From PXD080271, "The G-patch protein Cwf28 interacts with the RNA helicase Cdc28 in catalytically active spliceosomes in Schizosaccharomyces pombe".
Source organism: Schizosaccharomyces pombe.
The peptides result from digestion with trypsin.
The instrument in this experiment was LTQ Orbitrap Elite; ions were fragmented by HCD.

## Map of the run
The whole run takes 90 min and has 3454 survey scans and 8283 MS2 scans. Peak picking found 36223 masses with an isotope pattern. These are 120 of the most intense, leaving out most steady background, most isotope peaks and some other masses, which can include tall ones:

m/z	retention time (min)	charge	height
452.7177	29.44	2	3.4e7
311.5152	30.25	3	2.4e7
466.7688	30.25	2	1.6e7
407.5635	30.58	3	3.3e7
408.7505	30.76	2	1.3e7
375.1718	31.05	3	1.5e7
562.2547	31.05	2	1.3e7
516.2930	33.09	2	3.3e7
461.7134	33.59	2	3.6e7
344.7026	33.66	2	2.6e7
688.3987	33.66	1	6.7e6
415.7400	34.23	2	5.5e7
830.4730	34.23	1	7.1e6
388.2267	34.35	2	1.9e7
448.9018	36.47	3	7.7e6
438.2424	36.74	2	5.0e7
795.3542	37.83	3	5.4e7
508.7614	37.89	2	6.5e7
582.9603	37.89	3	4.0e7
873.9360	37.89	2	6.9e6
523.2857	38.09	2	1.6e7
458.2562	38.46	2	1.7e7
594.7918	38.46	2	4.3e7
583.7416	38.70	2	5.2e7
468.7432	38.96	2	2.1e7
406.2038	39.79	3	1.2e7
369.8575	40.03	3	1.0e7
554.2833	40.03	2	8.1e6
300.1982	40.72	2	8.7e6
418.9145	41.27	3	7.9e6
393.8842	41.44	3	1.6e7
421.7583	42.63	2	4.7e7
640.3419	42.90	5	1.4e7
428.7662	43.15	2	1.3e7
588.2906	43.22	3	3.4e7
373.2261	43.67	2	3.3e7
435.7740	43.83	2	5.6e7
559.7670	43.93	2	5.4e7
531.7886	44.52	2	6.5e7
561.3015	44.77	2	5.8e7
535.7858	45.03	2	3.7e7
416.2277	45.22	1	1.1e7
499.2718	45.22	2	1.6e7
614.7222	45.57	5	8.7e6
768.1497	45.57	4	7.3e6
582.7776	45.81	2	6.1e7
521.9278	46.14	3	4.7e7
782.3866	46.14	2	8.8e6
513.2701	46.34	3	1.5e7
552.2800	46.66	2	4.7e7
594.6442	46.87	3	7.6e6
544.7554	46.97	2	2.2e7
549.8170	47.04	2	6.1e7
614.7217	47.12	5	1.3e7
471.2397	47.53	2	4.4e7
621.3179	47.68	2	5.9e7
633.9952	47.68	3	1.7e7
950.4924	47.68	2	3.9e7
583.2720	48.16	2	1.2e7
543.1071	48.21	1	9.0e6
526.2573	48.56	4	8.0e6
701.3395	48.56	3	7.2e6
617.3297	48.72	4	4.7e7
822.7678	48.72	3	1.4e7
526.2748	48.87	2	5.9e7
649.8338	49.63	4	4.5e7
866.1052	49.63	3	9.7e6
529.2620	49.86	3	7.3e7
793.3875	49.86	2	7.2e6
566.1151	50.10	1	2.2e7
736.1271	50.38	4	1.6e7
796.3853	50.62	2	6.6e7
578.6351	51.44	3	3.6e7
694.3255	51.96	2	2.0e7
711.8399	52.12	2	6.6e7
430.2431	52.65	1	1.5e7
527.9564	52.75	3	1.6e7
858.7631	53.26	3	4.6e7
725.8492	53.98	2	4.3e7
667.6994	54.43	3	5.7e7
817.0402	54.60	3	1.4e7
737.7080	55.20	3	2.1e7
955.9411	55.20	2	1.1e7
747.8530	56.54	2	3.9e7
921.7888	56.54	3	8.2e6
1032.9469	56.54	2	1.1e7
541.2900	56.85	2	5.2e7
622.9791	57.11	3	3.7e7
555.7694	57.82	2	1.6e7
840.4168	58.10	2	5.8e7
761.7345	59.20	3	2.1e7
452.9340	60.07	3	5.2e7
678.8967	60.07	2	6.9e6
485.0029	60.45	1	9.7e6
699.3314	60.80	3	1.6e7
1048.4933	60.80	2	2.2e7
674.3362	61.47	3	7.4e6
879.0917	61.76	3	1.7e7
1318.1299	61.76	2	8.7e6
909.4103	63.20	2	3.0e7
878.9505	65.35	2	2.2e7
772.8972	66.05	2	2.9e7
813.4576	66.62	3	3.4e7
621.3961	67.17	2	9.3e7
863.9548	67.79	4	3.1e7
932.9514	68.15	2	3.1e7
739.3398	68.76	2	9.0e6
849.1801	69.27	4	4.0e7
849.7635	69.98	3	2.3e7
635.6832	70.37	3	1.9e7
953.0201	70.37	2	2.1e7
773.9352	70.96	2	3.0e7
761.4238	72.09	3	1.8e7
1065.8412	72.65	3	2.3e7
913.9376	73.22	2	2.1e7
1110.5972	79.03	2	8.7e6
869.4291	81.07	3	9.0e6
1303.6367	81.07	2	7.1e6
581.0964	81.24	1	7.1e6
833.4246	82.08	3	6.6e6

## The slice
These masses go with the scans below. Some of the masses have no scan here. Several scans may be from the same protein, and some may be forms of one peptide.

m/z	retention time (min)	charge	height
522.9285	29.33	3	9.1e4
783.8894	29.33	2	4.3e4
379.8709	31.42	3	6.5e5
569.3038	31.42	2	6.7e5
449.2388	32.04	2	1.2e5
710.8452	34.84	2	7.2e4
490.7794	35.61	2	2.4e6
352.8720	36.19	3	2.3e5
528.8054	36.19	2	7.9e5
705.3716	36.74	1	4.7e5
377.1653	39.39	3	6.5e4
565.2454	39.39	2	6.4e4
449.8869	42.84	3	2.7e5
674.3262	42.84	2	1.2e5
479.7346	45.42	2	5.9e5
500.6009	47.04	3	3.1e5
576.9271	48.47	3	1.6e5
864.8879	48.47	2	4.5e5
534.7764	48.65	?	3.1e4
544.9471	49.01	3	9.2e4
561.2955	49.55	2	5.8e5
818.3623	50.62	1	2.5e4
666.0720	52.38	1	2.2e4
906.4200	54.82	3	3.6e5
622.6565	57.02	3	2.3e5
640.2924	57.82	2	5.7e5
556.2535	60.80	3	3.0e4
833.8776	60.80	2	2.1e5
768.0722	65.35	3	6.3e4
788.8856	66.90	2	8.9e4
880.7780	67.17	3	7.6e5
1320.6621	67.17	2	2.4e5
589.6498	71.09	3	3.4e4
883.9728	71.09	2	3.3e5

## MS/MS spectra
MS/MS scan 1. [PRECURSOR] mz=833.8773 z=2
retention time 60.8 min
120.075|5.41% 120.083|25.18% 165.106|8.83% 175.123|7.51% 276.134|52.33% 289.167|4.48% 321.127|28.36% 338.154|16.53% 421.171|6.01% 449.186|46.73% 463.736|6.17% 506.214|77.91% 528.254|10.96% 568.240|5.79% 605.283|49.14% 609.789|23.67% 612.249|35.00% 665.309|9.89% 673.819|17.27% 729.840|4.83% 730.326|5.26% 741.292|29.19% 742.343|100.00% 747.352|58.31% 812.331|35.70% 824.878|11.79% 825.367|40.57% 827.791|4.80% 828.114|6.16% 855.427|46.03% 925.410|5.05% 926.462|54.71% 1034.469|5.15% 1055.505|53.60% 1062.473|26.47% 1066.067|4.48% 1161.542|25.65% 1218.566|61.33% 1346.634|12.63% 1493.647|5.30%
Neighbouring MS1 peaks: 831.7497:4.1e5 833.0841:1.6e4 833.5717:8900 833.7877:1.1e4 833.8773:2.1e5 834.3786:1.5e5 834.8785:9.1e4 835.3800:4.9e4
Putative peptide: (+42.01)-MFQYEALHVGC(+57.02)NR
How sure: firm, 99%
Interpreted peaks: 120.083 is imm(F), 276.134 is internal-FQ, 321.127 is b2, 421.171 is internal-QYE, 449.186 is b3, 463.736 is y8++, 506.214 is y4, 528.254 is y9++, 568.240 is internal-FQYE, 605.283 is y5, 609.789 is b10++, 612.249 is b4, 665.309 is y11-NH3++, 673.819 is y11++, 741.292 is b5, 742.343 is y6, 747.352 is y12++, 812.331 is b6, 824.878 is precursor-H2O++, 825.367 is precursor-NH3++, 855.427 is y7, 925.410 is b7, 926.462 is y8, 1055.505 is y9, 1062.473 is b8, 1161.542 is b9, 1218.566 is b10, 1346.634 is y11

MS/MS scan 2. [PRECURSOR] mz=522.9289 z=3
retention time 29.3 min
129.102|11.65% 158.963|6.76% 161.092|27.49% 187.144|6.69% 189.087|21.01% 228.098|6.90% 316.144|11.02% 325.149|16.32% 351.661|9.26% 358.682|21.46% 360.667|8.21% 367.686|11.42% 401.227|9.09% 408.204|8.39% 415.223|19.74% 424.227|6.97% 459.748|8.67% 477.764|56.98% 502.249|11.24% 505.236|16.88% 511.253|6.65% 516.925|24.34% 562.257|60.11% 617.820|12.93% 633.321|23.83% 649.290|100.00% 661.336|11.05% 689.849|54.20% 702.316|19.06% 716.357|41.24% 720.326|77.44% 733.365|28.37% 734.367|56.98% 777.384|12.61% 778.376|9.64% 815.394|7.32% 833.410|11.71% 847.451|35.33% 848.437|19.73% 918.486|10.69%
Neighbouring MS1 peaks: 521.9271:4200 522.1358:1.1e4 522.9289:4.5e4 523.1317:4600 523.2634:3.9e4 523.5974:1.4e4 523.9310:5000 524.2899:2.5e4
Putative peptide: KTSGSTATLASGSQDR
How sure: good, 90%
Interpreted peaks: 161.092 is internal-TS-CO, 189.087 is internal-TS, 316.144 is y6-H2O++, 325.149 is y6++, 351.661 is y7-H2O++, 358.682 is b8-H2O++, 360.667 is y7++, 367.686 is b8++, 408.204 is y8-H2O++, 415.223 is b9-H2O++, 424.227 is b9++, 459.748 is b10++, 505.236 is y4, 516.925 is precursor-H2O+++, 562.257 is y5, 633.321 is b7, 649.290 is y6, 702.316 is y7-H2O, 716.357 is b8-H2O, 720.326 is y7, 734.367 is b8, 815.394 is y8-H2O, 833.410 is y8, 847.451 is b9, 918.486 is b10

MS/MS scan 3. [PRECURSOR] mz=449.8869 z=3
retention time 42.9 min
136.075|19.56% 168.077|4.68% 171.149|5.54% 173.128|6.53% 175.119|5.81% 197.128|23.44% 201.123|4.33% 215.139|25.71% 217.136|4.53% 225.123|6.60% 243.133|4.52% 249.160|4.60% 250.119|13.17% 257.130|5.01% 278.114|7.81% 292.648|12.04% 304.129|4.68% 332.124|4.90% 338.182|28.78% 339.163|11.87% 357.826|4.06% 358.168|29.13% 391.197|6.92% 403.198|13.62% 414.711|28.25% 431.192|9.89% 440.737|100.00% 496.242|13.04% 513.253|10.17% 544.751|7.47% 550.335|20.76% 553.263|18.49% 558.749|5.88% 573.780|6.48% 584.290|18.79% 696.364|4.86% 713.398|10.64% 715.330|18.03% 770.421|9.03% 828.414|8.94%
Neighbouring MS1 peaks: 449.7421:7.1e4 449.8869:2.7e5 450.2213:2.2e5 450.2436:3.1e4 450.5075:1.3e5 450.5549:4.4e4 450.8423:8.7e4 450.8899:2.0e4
Putative peptide: EINYLMAGHSGR
How sure: firm, 99%
Interpreted peaks: 136.075 is imm(Y), 175.119 is y1, 215.139 is a2, 225.123 is b2-H2O, 243.133 is b2, 250.119 is internal-NY-CO, 257.130 is y5++, 278.114 is internal-NY, 292.648 is y6++, 339.163 is b3-H2O, 358.168 is y7++, 391.197 is internal-INY, 414.711 is y8++, 496.242 is y9++, 513.253 is y5, 544.751 is y10-NH3++, 553.263 is y10++, 584.290 is y6, 715.330 is y7, 828.414 is y8

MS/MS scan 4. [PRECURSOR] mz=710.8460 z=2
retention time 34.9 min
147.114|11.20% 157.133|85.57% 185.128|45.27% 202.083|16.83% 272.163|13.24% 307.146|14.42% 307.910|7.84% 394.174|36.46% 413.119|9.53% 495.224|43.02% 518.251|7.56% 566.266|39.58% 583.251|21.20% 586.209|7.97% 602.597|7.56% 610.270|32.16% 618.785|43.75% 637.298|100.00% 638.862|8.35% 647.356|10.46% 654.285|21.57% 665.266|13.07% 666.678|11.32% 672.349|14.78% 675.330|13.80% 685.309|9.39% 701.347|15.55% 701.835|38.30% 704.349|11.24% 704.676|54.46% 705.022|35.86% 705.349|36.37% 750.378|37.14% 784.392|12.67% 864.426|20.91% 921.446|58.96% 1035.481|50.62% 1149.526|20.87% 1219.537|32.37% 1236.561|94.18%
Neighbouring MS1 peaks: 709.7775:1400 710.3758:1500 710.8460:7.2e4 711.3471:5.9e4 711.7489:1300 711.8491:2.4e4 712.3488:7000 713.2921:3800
Putative peptide: AISNNGNIAATSC(+57.02)K
How sure: firm, 99%
Interpreted peaks: 147.114 is y1, 157.133 is a2, 185.128 is b2, 202.083 is internal-SN, 272.163 is b3, 307.146 is y2, 394.174 is y3, 495.224 is y4, 518.251 is y10++, 566.266 is y5, 610.270 is y12-NH3++, 618.785 is y12++, 637.298 is y6, 654.285 is b7-NH3, 675.330 is y13++, 701.835 is precursor-H2O++, 750.378 is y7, 784.392 is b8, 864.426 is y8, 921.446 is y9, 1035.481 is y10, 1149.526 is y11, 1219.537 is y12-NH3, 1236.561 is y12

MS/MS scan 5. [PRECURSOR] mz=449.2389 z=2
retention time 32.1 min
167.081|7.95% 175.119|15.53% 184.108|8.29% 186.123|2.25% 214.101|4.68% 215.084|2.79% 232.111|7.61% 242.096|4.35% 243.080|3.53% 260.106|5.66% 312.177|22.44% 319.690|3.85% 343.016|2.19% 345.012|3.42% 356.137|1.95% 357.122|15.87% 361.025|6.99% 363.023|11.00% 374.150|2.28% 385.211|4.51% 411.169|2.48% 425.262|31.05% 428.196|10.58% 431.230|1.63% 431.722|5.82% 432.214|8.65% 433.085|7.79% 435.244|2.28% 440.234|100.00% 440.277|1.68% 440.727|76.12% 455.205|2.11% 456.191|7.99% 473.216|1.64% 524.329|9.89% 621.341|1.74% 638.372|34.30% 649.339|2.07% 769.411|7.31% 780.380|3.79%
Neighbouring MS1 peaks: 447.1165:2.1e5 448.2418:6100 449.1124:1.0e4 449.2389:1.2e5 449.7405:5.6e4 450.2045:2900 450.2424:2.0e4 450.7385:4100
Putative peptide: QMNVIHR
How sure: firm, 99%
Interpreted peaks: 175.119 is y1, 232.111 is a2, 242.096 is b2-H2O, 243.080 is b2-NH3, 260.106 is b2, 312.177 is y2, 319.690 is y5++, 356.137 is b3-H2O, 357.122 is b3-NH3, 374.150 is b3, 385.211 is y6++, 425.262 is y3, 440.234 is precursor-H2O++, 440.727 is precursor-NH3++, 455.205 is b4-H2O, 456.191 is b4-NH3, 473.216 is b4, 524.329 is y4, 621.341 is y5-NH3, 638.372 is y5, 769.411 is y6

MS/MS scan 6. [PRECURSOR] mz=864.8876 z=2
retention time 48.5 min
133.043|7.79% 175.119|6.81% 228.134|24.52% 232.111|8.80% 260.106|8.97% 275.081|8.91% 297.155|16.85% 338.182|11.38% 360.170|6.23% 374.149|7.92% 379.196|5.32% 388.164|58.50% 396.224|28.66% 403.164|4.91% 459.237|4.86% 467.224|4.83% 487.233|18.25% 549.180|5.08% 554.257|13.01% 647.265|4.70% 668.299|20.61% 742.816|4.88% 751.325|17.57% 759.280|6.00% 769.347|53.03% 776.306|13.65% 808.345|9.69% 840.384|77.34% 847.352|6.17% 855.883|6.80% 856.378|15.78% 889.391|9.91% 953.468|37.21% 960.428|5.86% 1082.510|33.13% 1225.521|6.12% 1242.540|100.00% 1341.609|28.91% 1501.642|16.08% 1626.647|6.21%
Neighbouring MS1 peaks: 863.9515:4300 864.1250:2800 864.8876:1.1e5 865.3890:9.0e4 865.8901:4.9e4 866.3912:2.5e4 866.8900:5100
Putative peptide: INC(+57.02)VC(+57.02)ELATNSEYR
How sure: firm, 99%
Interpreted peaks: 133.043 is imm(C(cam)), 175.119 is y1, 228.134 is b2, 232.111 is internal-C(+57.02)V-CO, 260.106 is internal-C(+57.02)V, 275.081 is internal-NC(+57.02), 338.182 is y2, 360.170 is a3, 374.149 is internal-NC(+57.02)V, 388.164 is b3, 403.164 is internal-C(+57.02)EL, 459.237 is a4, 467.224 is y3, 487.233 is b4, 549.180 is internal-C(+57.02)VC(+57.02)E, 554.257 is y4, 647.265 is b5, 668.299 is y5, 742.816 is y12-NH3++, 751.325 is y12++, 759.280 is b6-NH3, 769.347 is y6, 776.306 is b6, 808.345 is y13++, 840.384 is y7, 855.883 is precursor-H2O++, 856.378 is precursor-NH3++, 889.391 is b7, 953.468 is y8, 960.428 is b8, 1082.510 is y9, 1225.521 is y10-NH3, 1242.540 is y10, 1341.609 is y11, 1501.642 is y12

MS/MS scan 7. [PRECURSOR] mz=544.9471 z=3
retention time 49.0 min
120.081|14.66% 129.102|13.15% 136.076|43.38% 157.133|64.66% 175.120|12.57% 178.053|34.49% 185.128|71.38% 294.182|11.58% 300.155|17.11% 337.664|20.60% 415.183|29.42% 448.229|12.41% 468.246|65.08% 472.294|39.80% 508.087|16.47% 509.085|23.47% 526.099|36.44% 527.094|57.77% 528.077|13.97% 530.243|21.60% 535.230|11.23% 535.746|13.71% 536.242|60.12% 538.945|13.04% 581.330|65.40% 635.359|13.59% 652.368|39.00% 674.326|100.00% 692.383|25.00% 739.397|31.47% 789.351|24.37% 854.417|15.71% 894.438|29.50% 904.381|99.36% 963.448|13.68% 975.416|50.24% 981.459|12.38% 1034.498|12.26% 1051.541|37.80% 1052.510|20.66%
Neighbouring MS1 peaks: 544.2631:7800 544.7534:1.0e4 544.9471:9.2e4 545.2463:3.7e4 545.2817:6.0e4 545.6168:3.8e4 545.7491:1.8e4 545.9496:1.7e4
Putative peptide: KIMVYGSDSAISSFK
How sure: firm, 99%
Interpreted peaks: 120.081 is imm(F), 129.102 is y1-H2O, 136.076 is imm(Y), 294.182 is y2, 468.246 is y4, 472.294 is b4, 538.945 is precursor-H2O+++, 581.330 is y5, 635.359 is b5, 652.368 is y6, 692.383 is b6, 739.397 is y7, 854.417 is y8, 894.438 is b8, 963.448 is b9-H2O, 981.459 is b9, 1034.498 is b10-H2O, 1052.510 is b10

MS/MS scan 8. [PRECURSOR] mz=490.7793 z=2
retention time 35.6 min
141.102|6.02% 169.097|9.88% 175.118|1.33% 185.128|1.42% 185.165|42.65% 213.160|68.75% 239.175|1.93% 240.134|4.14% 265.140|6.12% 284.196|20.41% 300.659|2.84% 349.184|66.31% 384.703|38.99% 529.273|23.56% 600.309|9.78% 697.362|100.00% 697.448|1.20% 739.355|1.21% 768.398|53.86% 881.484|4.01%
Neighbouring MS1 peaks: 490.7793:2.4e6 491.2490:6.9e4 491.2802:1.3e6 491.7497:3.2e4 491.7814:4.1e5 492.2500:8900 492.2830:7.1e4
Putative peptide: VLAPAPQER
How sure: firm, 99%
Interpreted peaks: 141.102 is internal-AP-CO, 169.097 is internal-AP, 175.118 is y1, 185.128 is internal-LA, 185.165 is a2, 213.160 is b2, 240.134 is internal-APA, 265.140 is y4++, 284.196 is b3, 300.659 is y5++, 349.184 is y6++, 384.703 is y7++, 529.273 is y4, 600.309 is y5, 697.362 is y6, 768.398 is y7, 881.484 is y8

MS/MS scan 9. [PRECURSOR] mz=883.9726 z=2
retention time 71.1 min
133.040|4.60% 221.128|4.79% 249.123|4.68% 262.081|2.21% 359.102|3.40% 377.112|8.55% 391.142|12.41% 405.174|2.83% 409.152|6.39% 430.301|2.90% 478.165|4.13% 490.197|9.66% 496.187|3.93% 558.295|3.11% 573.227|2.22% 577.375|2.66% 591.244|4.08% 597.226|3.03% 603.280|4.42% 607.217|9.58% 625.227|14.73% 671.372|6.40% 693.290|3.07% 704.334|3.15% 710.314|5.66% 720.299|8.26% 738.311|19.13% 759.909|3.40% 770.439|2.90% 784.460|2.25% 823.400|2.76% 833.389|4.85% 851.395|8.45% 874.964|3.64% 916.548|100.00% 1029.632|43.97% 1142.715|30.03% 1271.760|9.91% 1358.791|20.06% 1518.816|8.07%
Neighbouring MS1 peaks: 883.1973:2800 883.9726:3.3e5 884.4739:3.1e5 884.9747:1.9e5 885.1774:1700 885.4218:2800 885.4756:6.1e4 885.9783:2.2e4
Putative peptide: FTC(+57.02)SEIIPLEFAIVK
How sure: firm, 99%
Interpreted peaks: 221.128 is a2, 249.123 is b2, 359.102 is internal-C(+57.02)SE-H2O, 377.112 is internal-C(+57.02)SE, 391.142 is b3-H2O, 409.152 is b3, 430.301 is y4, 490.197 is internal-C(+57.02)SEI, 496.187 is b4, 558.295 is internal-PLEFA, 577.375 is y5, 607.217 is b5-H2O, 625.227 is b5, 671.372 is internal-PLEFAI, 710.314 is a6, 720.299 is b6-H2O, 738.311 is b6, 759.909 is y13++, 823.400 is a7, 833.389 is b7-H2O, 851.395 is b7, 874.964 is precursor-H2O++, 916.548 is y8, 1029.632 is y9, 1142.715 is y10, 1271.760 is y11, 1358.791 is y12, 1518.816 is y13

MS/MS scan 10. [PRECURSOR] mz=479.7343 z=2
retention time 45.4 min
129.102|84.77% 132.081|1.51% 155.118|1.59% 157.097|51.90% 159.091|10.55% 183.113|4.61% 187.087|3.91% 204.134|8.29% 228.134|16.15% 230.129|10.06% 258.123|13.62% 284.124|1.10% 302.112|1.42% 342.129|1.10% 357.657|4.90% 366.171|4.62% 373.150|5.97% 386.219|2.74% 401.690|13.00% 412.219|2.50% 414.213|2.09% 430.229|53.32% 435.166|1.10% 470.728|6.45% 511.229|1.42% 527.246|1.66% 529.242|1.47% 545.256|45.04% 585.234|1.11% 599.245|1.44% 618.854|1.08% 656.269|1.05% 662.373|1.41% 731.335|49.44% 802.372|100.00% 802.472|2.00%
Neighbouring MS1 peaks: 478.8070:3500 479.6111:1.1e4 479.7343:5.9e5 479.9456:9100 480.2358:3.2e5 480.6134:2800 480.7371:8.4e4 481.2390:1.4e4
Putative peptide: GVAWDPEGK
How sure: firm, 99%
Interpreted peaks: 129.102 is a2, 157.097 is b2, 159.091 is imm(W), 204.134 is y2, 228.134 is b3, 230.129 is internal-AW-CO, 258.123 is internal-AW, 284.124 is internal-PEG, 302.112 is internal-WD, 342.129 is internal-DPE, 357.657 is y6-NH3++, 366.171 is y6++, 373.150 is internal-AWD, 386.219 is a4, 401.690 is y7++, 412.219 is y4-H2O, 414.213 is b4, 430.229 is y4, 470.728 is precursor-H2O++, 511.229 is b5-H2O, 527.246 is y5-H2O, 529.242 is b5, 545.256 is y5, 731.335 is y6, 802.372 is y7

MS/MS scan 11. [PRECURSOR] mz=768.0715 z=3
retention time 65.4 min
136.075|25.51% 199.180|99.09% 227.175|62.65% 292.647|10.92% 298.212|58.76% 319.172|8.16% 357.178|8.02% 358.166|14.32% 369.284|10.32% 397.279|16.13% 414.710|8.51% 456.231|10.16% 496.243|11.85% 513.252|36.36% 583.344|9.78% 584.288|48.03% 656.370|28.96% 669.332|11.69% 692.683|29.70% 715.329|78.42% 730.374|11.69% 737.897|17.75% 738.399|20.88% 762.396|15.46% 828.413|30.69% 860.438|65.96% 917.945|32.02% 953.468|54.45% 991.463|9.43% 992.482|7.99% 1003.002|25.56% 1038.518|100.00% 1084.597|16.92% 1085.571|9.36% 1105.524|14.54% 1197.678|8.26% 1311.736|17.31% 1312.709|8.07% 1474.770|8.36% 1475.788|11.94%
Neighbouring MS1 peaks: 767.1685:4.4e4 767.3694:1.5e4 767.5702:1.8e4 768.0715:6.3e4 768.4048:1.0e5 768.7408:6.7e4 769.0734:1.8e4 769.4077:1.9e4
Compared with scan 3, this peptide measures about 954.55 Da heavier. The peaks in common include that scan's y5, y6, y6++, y7, y7++, y8, y8++ and y9++. Moved by the same mass: scan 3's b2 to 1197.678 (b11 here).
Putative peptide: LIAVADPFKEINYLMAGHSGR
How sure: firm, 99%
Interpreted peaks: 136.075 is imm(Y), 199.180 is a2, 227.175 is b2, 292.647 is y6++, 298.212 is b3, 319.172 is y3, 357.178 is internal-EIN, 358.166 is y7++, 369.284 is a4, 397.279 is b4, 414.710 is y8++, 456.231 is y4, 496.243 is y9++, 513.252 is y5, 583.344 is b6, 584.288 is y6, 656.370 is b12++, 692.683 is y19+++, 715.329 is y7, 730.374 is y20+++, 737.897 is b13++, 738.399 is b13++ isotope, 762.396 is precursor-NH3+++, 828.413 is y8, 860.438 is y15++, 917.945 is y16++, 953.468 is y17++, 991.463 is y9, 1003.002 is y18++, 1038.518 is y19++, 1084.597 is b10, 1105.524 is y10, 1197.678 is b11, 1311.736 is b12, 1474.770 is b13

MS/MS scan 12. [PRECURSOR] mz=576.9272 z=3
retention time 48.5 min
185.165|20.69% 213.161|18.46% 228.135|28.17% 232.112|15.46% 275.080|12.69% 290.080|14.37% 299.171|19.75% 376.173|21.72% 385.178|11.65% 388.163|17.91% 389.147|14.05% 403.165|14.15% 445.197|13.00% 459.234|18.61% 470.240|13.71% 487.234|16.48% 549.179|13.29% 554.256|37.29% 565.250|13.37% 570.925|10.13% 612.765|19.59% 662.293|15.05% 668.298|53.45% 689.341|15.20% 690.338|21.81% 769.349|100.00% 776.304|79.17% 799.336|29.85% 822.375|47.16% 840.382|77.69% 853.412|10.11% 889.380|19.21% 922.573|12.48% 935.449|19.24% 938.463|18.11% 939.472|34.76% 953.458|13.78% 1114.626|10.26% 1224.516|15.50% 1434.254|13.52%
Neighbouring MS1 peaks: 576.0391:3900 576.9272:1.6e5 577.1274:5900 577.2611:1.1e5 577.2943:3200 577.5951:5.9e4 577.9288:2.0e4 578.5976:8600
The same neutral mass as scan 6, in a different charge state and at about the same time. Recurring here: that scan's b4, b6, b7, y4, y5, y6, y7 and y8.
Putative peptide: INC(+57.02)VC(+57.02)ELATNSEYR
How sure: firm, 99%
Interpreted peaks: 228.135 is b2, 275.080 is internal-NC(+57.02), 290.080 is internal-C(+57.02)E, 376.173 is y6-H2O++, 385.178 is y6++, 388.163 is b3, 389.147 is internal-VC(+57.02)E, 403.165 is internal-C(+57.02)EL, 459.234 is a4, 487.234 is b4, 549.179 is internal-C(+57.02)VC(+57.02)E, 554.256 is y4, 570.925 is precursor-H2O+++, 612.765 is y10-H2O++, 662.293 is y11-H2O++, 668.298 is y5, 769.349 is y6, 776.304 is b6, 799.336 is y13-H2O++, 822.375 is y7-H2O, 840.382 is y7, 889.380 is b7, 935.449 is y8-H2O, 953.458 is y8, 1224.516 is y10-H2O

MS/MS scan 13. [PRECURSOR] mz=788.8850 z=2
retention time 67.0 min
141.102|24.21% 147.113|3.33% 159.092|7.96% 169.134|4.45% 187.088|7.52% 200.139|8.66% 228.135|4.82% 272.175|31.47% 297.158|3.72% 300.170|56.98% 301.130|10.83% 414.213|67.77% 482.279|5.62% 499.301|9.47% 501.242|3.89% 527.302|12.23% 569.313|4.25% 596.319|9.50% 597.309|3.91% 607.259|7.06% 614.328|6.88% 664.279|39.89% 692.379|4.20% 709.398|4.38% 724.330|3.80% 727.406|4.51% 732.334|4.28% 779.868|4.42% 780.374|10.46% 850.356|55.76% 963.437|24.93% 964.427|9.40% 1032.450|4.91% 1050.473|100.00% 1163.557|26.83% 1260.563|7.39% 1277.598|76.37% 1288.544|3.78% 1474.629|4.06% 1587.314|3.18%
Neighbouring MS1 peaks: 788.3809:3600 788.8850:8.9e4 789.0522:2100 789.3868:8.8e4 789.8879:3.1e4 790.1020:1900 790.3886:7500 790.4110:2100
Putative peptide: LWNISLWGSEDEK
How sure: firm, 99%
Interpreted peaks: 147.113 is y1, 159.092 is imm(W), 200.139 is internal-NI-CO, 228.135 is internal-NI, 272.175 is a2, 300.170 is b2, 301.130 is internal-WN, 414.213 is b3, 499.301 is a4, 501.242 is internal-WNIS, 527.302 is b4, 596.319 is b5-H2O, 607.259 is y5, 614.328 is b5, 664.279 is y6, 709.398 is b6-H2O, 727.406 is b6, 780.374 is precursor-NH3++, 850.356 is y7, 963.437 is y8, 1050.473 is y9, 1163.557 is y10, 1260.563 is y11-NH3, 1277.598 is y11

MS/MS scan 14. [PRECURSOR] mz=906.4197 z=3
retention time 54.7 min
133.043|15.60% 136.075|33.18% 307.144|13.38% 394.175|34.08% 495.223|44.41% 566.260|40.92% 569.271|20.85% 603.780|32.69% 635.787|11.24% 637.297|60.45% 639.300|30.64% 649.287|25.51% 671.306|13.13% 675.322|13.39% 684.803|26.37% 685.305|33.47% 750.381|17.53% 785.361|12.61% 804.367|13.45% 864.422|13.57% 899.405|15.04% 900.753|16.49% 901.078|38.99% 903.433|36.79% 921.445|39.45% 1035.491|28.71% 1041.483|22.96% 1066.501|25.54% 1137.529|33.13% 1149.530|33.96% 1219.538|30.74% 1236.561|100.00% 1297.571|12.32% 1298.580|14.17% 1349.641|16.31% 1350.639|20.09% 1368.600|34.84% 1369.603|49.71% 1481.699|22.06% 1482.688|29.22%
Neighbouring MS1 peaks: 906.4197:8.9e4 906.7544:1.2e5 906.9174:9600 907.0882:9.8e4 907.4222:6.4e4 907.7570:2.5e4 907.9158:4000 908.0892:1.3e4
Relative to scan 4, the neutral mass is about 1296.56 Da heavier. Recurring here: that scan's y5, y6, y7, y8, y9, y10, y11 and y12. Moved by the same mass: that scan's b2 to 1481.699 (b13 here).
Putative peptide: LFGHGYEVYAC(+57.02)AISNNGNIAATSC(+57.02)K
How sure: firm, 99%
Interpreted peaks: 133.043 is imm(C(cam)), 136.075 is imm(Y), 307.144 is y2, 394.175 is y3, 495.223 is y4, 566.260 is y5, 569.271 is b10++, 637.297 is y6, 649.287 is b11++, 675.322 is b6, 684.803 is b12++, 685.305 is b12++ isotope, 750.381 is y7, 804.367 is b7, 864.422 is y8, 899.405 is y17-NH3++, 900.753 is precursor-NH3+++, 903.433 is b8, 921.445 is y9, 1035.491 is y10, 1066.501 is b9, 1137.529 is b10, 1149.530 is y11, 1219.538 is y12-NH3, 1236.561 is y12, 1297.571 is b11, 1298.580 is b11 isotope, 1349.641 is y13, 1350.639 is y13 isotope, 1368.600 is b12, 1369.603 is b12 isotope, 1481.699 is b13

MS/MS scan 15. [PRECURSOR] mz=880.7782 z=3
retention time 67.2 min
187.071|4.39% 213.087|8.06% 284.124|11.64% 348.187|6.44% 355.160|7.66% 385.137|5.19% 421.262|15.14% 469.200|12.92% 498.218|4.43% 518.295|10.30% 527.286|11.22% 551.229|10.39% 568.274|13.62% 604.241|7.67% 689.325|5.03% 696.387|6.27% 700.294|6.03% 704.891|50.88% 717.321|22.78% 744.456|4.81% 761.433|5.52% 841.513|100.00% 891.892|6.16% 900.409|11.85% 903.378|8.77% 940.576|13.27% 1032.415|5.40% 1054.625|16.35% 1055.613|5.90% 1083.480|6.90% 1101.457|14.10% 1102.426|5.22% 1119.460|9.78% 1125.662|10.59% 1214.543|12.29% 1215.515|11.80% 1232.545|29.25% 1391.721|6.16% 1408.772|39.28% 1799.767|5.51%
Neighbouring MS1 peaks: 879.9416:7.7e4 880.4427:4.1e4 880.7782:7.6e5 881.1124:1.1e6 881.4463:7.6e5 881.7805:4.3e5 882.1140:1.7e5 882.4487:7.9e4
Putative peptide: LC(+57.02)DTNIGEESLPDAANVPLLGLSNK
How sure: firm, 99%
Interpreted peaks: 187.071 is internal-GE, 213.087 is internal-PD, 284.124 is internal-PDA, 348.187 is y3, 355.160 is internal-PDAA, 421.262 is y8++, 469.200 is internal-PDAAN, 518.295 is y5, 568.274 is internal-PDAANV, 604.241 is b5, 689.325 is a6, 696.387 is y14-NH3++, 700.294 is b6-NH3, 704.891 is y14++, 717.321 is b6, 744.456 is y7, 761.433 is y15++, 841.513 is y8, 903.378 is b8, 940.576 is y9, 1032.415 is b9, 1054.625 is y10, 1101.457 is b10-H2O, 1102.426 is b10-NH3, 1119.460 is b10, 1125.662 is y11, 1214.543 is b11-H2O, 1215.515 is b11-NH3, 1232.545 is b11, 1408.772 is y14

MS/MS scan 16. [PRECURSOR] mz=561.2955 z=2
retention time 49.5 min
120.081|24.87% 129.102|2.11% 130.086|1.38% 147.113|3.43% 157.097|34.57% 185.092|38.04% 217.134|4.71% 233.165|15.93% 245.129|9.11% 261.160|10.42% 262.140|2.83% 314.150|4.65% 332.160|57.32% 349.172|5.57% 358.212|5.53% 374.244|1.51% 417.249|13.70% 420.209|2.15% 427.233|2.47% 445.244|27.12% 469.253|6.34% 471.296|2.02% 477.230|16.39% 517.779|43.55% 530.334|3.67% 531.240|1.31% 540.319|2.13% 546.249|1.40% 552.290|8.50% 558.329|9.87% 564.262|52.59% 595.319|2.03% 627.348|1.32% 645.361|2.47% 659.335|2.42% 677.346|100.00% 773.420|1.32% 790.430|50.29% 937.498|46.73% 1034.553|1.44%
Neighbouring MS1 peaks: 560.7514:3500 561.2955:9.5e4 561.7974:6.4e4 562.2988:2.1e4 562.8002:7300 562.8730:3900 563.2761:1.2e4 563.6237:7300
Putative peptide: SPFILSGASDK
How sure: firm, 99%
Interpreted peaks: 120.081 is imm(F), 129.102 is y1-H2O, 130.086 is y1-NH3, 147.113 is y1, 157.097 is a2, 185.092 is b2, 217.134 is internal-PF-CO, 233.165 is internal-FI-CO, 245.129 is internal-PF, 261.160 is internal-FI, 262.140 is y2, 314.150 is b3-H2O, 332.160 is b3, 349.172 is y3, 358.212 is internal-PFI, 374.244 is internal-FIL, 417.249 is a4, 420.209 is y4, 427.233 is b4-H2O, 445.244 is b4, 469.253 is y9++, 471.296 is internal-PFIL, 477.230 is y5, 517.779 is y10++, 530.334 is a5, 540.319 is b5-H2O, 546.249 is y6-H2O, 552.290 is precursor-H2O++, 558.329 is b5, 564.262 is y6, 627.348 is b6-H2O, 645.361 is b6, 659.335 is y7-H2O, 677.346 is y7, 773.420 is b8, 790.430 is y8, 937.498 is y9, 1034.553 is y10

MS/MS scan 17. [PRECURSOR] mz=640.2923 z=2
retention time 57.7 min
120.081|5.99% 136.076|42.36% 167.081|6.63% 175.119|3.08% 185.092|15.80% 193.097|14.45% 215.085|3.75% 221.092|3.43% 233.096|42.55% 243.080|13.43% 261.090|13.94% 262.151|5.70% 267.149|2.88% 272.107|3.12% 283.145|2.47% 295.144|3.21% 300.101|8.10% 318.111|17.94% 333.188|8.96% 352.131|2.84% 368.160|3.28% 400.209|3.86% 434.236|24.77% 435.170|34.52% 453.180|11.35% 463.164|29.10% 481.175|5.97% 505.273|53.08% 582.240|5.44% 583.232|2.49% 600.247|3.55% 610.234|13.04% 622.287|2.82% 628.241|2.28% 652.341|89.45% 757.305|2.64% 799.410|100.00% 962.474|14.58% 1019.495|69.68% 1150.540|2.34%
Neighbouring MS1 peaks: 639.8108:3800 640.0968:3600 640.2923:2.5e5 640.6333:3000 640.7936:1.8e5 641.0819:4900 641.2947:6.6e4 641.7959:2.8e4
Putative peptide: EMGYFFATASR
How sure: firm, 99%
Interpreted peaks: 120.081 is imm(F), 136.076 is imm(Y), 175.119 is y1, 193.097 is internal-GY-CO, 221.092 is internal-GY, 233.096 is a2, 243.080 is b2-H2O, 261.090 is b2, 262.151 is y2, 267.149 is internal-FF-CO, 295.144 is internal-FF, 300.101 is b3-H2O, 318.111 is b3, 333.188 is y3, 352.131 is internal-MGY, 368.160 is internal-GYF, 400.209 is y7++, 434.236 is y4, 453.180 is a4, 463.164 is b4-H2O, 481.175 is b4, 505.273 is y5, 600.247 is a5, 610.234 is b5-H2O, 628.241 is b5, 652.341 is y6, 757.305 is b6-H2O, 799.410 is y7, 962.474 is y8, 1019.495 is y9, 1150.540 is y10

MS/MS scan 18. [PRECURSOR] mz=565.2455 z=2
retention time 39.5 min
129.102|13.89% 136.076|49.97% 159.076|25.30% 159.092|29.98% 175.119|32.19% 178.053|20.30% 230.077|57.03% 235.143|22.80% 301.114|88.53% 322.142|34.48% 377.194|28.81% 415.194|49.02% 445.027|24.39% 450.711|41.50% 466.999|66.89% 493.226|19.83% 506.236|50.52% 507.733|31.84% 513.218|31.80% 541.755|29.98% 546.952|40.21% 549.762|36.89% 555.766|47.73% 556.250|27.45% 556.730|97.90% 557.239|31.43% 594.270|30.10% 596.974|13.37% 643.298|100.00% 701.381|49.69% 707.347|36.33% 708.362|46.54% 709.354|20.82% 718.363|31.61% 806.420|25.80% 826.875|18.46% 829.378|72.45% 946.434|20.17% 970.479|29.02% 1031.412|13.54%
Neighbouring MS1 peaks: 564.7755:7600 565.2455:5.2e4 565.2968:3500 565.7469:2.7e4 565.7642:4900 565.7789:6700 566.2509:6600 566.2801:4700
Putative peptide: DNAWHEMAR
How sure: firm, 99%
Interpreted peaks: 159.092 is imm(W), 175.119 is y1, 230.077 is b2, 301.114 is b3, 377.194 is y3, 415.194 is y6++, 450.711 is y7++, 506.236 is y4, 507.733 is y8++, 556.730 is precursor-NH3++, 643.298 is y5, 829.378 is y6

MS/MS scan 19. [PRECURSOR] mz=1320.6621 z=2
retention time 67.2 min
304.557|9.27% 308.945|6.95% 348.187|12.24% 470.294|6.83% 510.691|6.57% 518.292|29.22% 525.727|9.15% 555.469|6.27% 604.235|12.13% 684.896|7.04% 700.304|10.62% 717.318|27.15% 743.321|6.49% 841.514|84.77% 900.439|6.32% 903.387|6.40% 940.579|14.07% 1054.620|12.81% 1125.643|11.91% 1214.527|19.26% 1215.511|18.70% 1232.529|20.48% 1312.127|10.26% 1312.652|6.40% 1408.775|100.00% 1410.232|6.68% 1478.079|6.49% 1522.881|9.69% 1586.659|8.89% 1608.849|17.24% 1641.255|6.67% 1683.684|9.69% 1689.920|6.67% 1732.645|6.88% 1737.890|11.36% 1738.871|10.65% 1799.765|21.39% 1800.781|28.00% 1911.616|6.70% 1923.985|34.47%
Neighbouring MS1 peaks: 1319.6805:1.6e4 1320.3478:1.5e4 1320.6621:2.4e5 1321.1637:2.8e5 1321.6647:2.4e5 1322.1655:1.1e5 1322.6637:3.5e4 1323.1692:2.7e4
Same neutral mass as scan 15, at another charge and at about the same time. Shared peaks include scan 15's b11, y3, y5, y8, y9, y10, y11 and y14.
Putative peptide: LC(+57.02)DTNIGEESLPDAANVPLLGLSNK
How sure: good, 90%
Interpreted peaks: 348.187 is y3, 518.292 is y5, 604.235 is b5, 700.304 is b6-NH3, 717.318 is b6, 841.514 is y8, 903.387 is b8, 940.579 is y9, 1054.620 is y10, 1125.643 is y11, 1214.527 is b11-H2O, 1215.511 is b11-NH3, 1232.529 is b11, 1312.127 is precursor-NH3++, 1408.775 is y14, 1683.684 is b16-NH3, 1923.985 is y19

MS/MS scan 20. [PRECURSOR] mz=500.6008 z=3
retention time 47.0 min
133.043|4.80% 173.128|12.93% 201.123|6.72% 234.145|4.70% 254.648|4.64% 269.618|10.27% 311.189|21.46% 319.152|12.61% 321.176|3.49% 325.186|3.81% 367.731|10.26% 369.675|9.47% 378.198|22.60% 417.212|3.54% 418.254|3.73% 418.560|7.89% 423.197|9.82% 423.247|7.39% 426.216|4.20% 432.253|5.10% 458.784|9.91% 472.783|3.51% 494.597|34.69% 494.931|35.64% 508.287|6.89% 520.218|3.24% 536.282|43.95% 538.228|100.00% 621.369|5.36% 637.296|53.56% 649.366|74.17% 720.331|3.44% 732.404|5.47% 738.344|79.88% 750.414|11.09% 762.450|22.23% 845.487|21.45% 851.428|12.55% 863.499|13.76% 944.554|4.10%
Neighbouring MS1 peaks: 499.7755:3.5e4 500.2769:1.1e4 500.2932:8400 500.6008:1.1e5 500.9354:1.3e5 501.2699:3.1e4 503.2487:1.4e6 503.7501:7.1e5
Putative peptide: LDHGIILTVC(+57.02)GSSK
How sure: firm, 99%
Interpreted peaks: 133.043 is imm(C(cam)), 201.123 is a2, 234.145 is y2, 269.618 is y5++, 319.152 is y6++, 321.176 is y3, 325.186 is b6++, 369.675 is y7++, 378.198 is y4, 417.212 is y8-H2O++, 423.197 is b4, 423.247 is b8-H2O++, 426.216 is y8++, 432.253 is b8++, 472.783 is b9-H2O++, 494.597 is precursor-H2O+++, 494.931 is precursor-H2O+++ isotope, 508.287 is a5, 520.218 is y5-H2O, 536.282 is b5, 538.228 is y5, 621.369 is a6, 637.296 is y6, 649.366 is b6, 720.331 is y7-H2O, 738.344 is y7, 762.450 is b7, 845.487 is b8-H2O, 851.428 is y8, 863.499 is b8, 944.554 is b9-H2O

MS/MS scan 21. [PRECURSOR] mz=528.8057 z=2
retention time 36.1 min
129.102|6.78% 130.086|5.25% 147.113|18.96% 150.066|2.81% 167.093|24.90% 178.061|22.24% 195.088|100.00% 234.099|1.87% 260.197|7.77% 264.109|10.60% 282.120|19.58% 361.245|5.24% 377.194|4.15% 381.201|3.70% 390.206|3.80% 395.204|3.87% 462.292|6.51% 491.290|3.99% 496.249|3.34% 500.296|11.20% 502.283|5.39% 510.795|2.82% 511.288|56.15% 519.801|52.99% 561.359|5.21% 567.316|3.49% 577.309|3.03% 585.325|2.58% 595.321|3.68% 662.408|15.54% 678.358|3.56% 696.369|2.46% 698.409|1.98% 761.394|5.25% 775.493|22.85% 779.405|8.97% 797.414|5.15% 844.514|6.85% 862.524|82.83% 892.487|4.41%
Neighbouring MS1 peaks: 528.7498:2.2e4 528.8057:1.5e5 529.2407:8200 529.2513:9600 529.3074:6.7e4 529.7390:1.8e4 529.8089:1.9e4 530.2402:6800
Putative peptide: GHSLTVTTIK
How sure: firm, 99%
Interpreted peaks: 129.102 is y1-H2O, 130.086 is y1-NH3, 147.113 is y1, 167.093 is a2, 195.088 is b2, 260.197 is y2, 264.109 is b3-H2O, 282.120 is b3, 361.245 is y3, 377.194 is b4-H2O, 390.206 is b8-H2O++, 395.204 is b4, 462.292 is y4, 491.290 is y9-H2O++, 496.249 is b5, 500.296 is y9++, 519.801 is precursor-H2O++, 561.359 is y5, 577.309 is b6-H2O, 595.321 is b6, 662.408 is y6, 678.358 is b7-H2O, 696.369 is b7, 775.493 is y7, 779.405 is b8-H2O, 797.414 is b8, 844.514 is y8-H2O, 862.524 is y8, 892.487 is b9-H2O

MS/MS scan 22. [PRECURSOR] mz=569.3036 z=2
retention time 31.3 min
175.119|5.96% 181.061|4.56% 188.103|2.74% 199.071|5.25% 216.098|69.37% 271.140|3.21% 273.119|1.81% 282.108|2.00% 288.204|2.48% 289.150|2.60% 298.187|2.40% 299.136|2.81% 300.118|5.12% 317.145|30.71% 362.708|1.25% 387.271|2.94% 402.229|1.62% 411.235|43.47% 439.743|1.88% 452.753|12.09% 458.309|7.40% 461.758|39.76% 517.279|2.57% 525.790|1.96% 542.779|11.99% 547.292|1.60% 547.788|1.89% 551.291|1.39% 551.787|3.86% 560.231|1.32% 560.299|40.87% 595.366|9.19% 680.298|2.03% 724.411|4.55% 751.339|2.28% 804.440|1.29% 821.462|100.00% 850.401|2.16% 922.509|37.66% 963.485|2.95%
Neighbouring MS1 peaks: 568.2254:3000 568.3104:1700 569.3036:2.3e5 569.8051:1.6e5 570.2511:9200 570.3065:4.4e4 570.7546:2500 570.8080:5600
Putative peptide: SQTPEHAVIR
How sure: firm, 99%
Interpreted peaks: 175.119 is y1, 188.103 is a2, 199.071 is b2-NH3, 216.098 is b2, 288.204 is y2, 289.150 is a3, 298.187 is y5++, 299.136 is b3-H2O, 300.118 is b3-NH3, 317.145 is b3, 362.708 is y6++, 387.271 is y3, 402.229 is y7-H2O++, 411.235 is y7++, 452.753 is y8-H2O++, 458.309 is y4, 461.758 is y8++, 517.279 is y9-NH3++, 525.790 is y9++, 560.299 is precursor-H2O++, 595.366 is y5, 680.298 is b6, 724.411 is y6, 751.339 is b7, 804.440 is y7-NH3, 821.462 is y7, 850.401 is b8, 922.509 is y8, 963.485 is b9

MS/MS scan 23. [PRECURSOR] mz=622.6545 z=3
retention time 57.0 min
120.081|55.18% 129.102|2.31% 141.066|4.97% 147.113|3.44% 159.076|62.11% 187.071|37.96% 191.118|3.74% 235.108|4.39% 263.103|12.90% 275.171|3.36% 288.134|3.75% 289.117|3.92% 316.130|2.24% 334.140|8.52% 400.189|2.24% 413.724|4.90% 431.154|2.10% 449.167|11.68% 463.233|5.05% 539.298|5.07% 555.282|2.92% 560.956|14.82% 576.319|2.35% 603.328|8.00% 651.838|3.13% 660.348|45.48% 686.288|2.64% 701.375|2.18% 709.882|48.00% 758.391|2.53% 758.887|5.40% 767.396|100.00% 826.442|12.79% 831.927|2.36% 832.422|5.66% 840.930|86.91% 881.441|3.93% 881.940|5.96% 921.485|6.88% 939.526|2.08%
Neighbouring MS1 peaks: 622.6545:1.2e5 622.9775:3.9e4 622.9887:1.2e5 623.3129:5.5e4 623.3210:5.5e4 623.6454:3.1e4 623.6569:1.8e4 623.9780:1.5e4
Putative peptide: QDAGQWLQLPSISGHTK
How sure: good, 90%
Interpreted peaks: 129.102 is y1-H2O, 147.113 is y1, 413.724 is y8++, 686.288 is b6, 826.442 is y8, 939.526 is y9

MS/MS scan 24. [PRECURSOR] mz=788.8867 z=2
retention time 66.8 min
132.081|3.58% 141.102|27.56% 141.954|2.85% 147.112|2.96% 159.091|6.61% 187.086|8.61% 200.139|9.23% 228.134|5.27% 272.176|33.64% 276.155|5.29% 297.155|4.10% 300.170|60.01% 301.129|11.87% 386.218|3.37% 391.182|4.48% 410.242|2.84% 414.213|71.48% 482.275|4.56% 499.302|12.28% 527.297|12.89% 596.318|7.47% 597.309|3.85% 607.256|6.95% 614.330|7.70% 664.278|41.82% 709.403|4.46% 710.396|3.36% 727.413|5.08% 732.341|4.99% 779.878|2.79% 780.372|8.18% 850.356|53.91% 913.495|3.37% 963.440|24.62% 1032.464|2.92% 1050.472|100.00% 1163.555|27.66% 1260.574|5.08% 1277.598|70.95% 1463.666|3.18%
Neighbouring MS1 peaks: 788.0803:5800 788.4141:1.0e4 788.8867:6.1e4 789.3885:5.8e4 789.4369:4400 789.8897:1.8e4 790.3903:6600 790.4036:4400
Same precursor as scan 13 and at about the same time. The peaks in common include that scan's y1, y5, y6, y7, y8, y9, y10 and y11.
Putative peptide: LWNISLWGSEDEK
How sure: firm, 99%
Interpreted peaks: 147.112 is y1, 159.091 is imm(W), 200.139 is internal-NI-CO, 228.134 is internal-NI, 272.176 is a2, 276.155 is y2, 300.170 is b2, 301.129 is internal-WN, 386.218 is a3, 391.182 is y3, 414.213 is b3, 499.302 is a4, 527.297 is b4, 596.318 is b5-H2O, 607.256 is y5, 614.330 is b5, 664.278 is y6, 709.403 is b6-H2O, 727.413 is b6, 732.341 is y12++, 779.878 is precursor-H2O++, 780.372 is precursor-NH3++, 850.356 is y7, 913.495 is b7, 963.440 is y8, 1032.464 is y9-H2O, 1050.472 is y9, 1163.555 is y10, 1260.574 is y11-NH3, 1277.598 is y11, 1463.666 is y12

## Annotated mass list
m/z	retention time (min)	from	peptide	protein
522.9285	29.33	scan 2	KTSGSTATLASGSQDR	elp2
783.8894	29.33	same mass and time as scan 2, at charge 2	KTSGSTATLASGSQDR	elp2
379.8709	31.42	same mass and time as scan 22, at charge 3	SQTPEHAVIR	elp2
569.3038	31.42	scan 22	SQTPEHAVIR	elp2
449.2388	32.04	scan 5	QMNVIHR	rpl15 (or a close relative)
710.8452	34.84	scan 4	AISNNGNIAATSC(+57.02)K	elp2
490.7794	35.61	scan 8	VLAPAPQER	rps1701
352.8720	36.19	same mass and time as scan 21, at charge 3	GHSLTVTTIK	elp2
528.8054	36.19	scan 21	GHSLTVTTIK	elp2
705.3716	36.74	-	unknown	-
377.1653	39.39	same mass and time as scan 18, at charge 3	DNAWHEMAR	elp2
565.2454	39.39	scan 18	DNAWHEMAR	elp2
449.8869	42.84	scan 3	EINYLMAGHSGR	elp2
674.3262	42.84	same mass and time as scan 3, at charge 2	EINYLMAGHSGR	elp2
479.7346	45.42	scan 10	GVAWDPEGK	elp2
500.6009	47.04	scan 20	LDHGIILTVC(+57.02)GSSK	elp2
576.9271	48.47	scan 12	INC(+57.02)VC(+57.02)ELATNSEYR	elp2
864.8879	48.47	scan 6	INC(+57.02)VC(+57.02)ELATNSEYR	elp2
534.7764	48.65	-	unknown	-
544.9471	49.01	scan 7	KIMVYGSDSAISSFK	elp2
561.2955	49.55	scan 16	SPFILSGASDK	elp2
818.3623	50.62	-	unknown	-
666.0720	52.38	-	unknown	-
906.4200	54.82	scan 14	LFGHGYEVYAC(+57.02)AISNNGNIAATSC(+57.02)K	elp2
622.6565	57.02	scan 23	QDAGQWLQLPSISGHTK	elp2
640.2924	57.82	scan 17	EMGYFFATASR	elp2
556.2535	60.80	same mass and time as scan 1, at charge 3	(+42.01)-MFQYEALHVGC(+57.02)NR	elp2
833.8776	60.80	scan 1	(+42.01)-MFQYEALHVGC(+57.02)NR	elp2
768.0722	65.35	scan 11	LIAVADPFKEINYLMAGHSGR	elp2
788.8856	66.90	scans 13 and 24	LWNISLWGSEDEK	elp2
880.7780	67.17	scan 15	LC(+57.02)DTNIGEESLPDAANVPLLGLSNK	elp2
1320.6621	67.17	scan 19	LC(+57.02)DTNIGEESLPDAANVPLLGLSNK	elp2
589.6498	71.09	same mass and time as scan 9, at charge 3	FTC(+57.02)SEIIPLEFAIVK	elp2
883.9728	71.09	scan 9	FTC(+57.02)SEIIPLEFAIVK	elp2

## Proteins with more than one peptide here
- Scans 1, 2, 3, 4, 6, 7, 9, 10, 11, 12, 13, 14, 15, 16, 17, 18, 19, 20, 21, 22, 23 and 24: 19 peptides of Elongator complex protein 2 (elp2, O94533). These scans cover residues 1-13, 33-78, 139-182, 201-216, 220-232, 355-371, 375-383, 403-411, 456-480, 527-561, 576-585 and 636-646 of its 760 residues.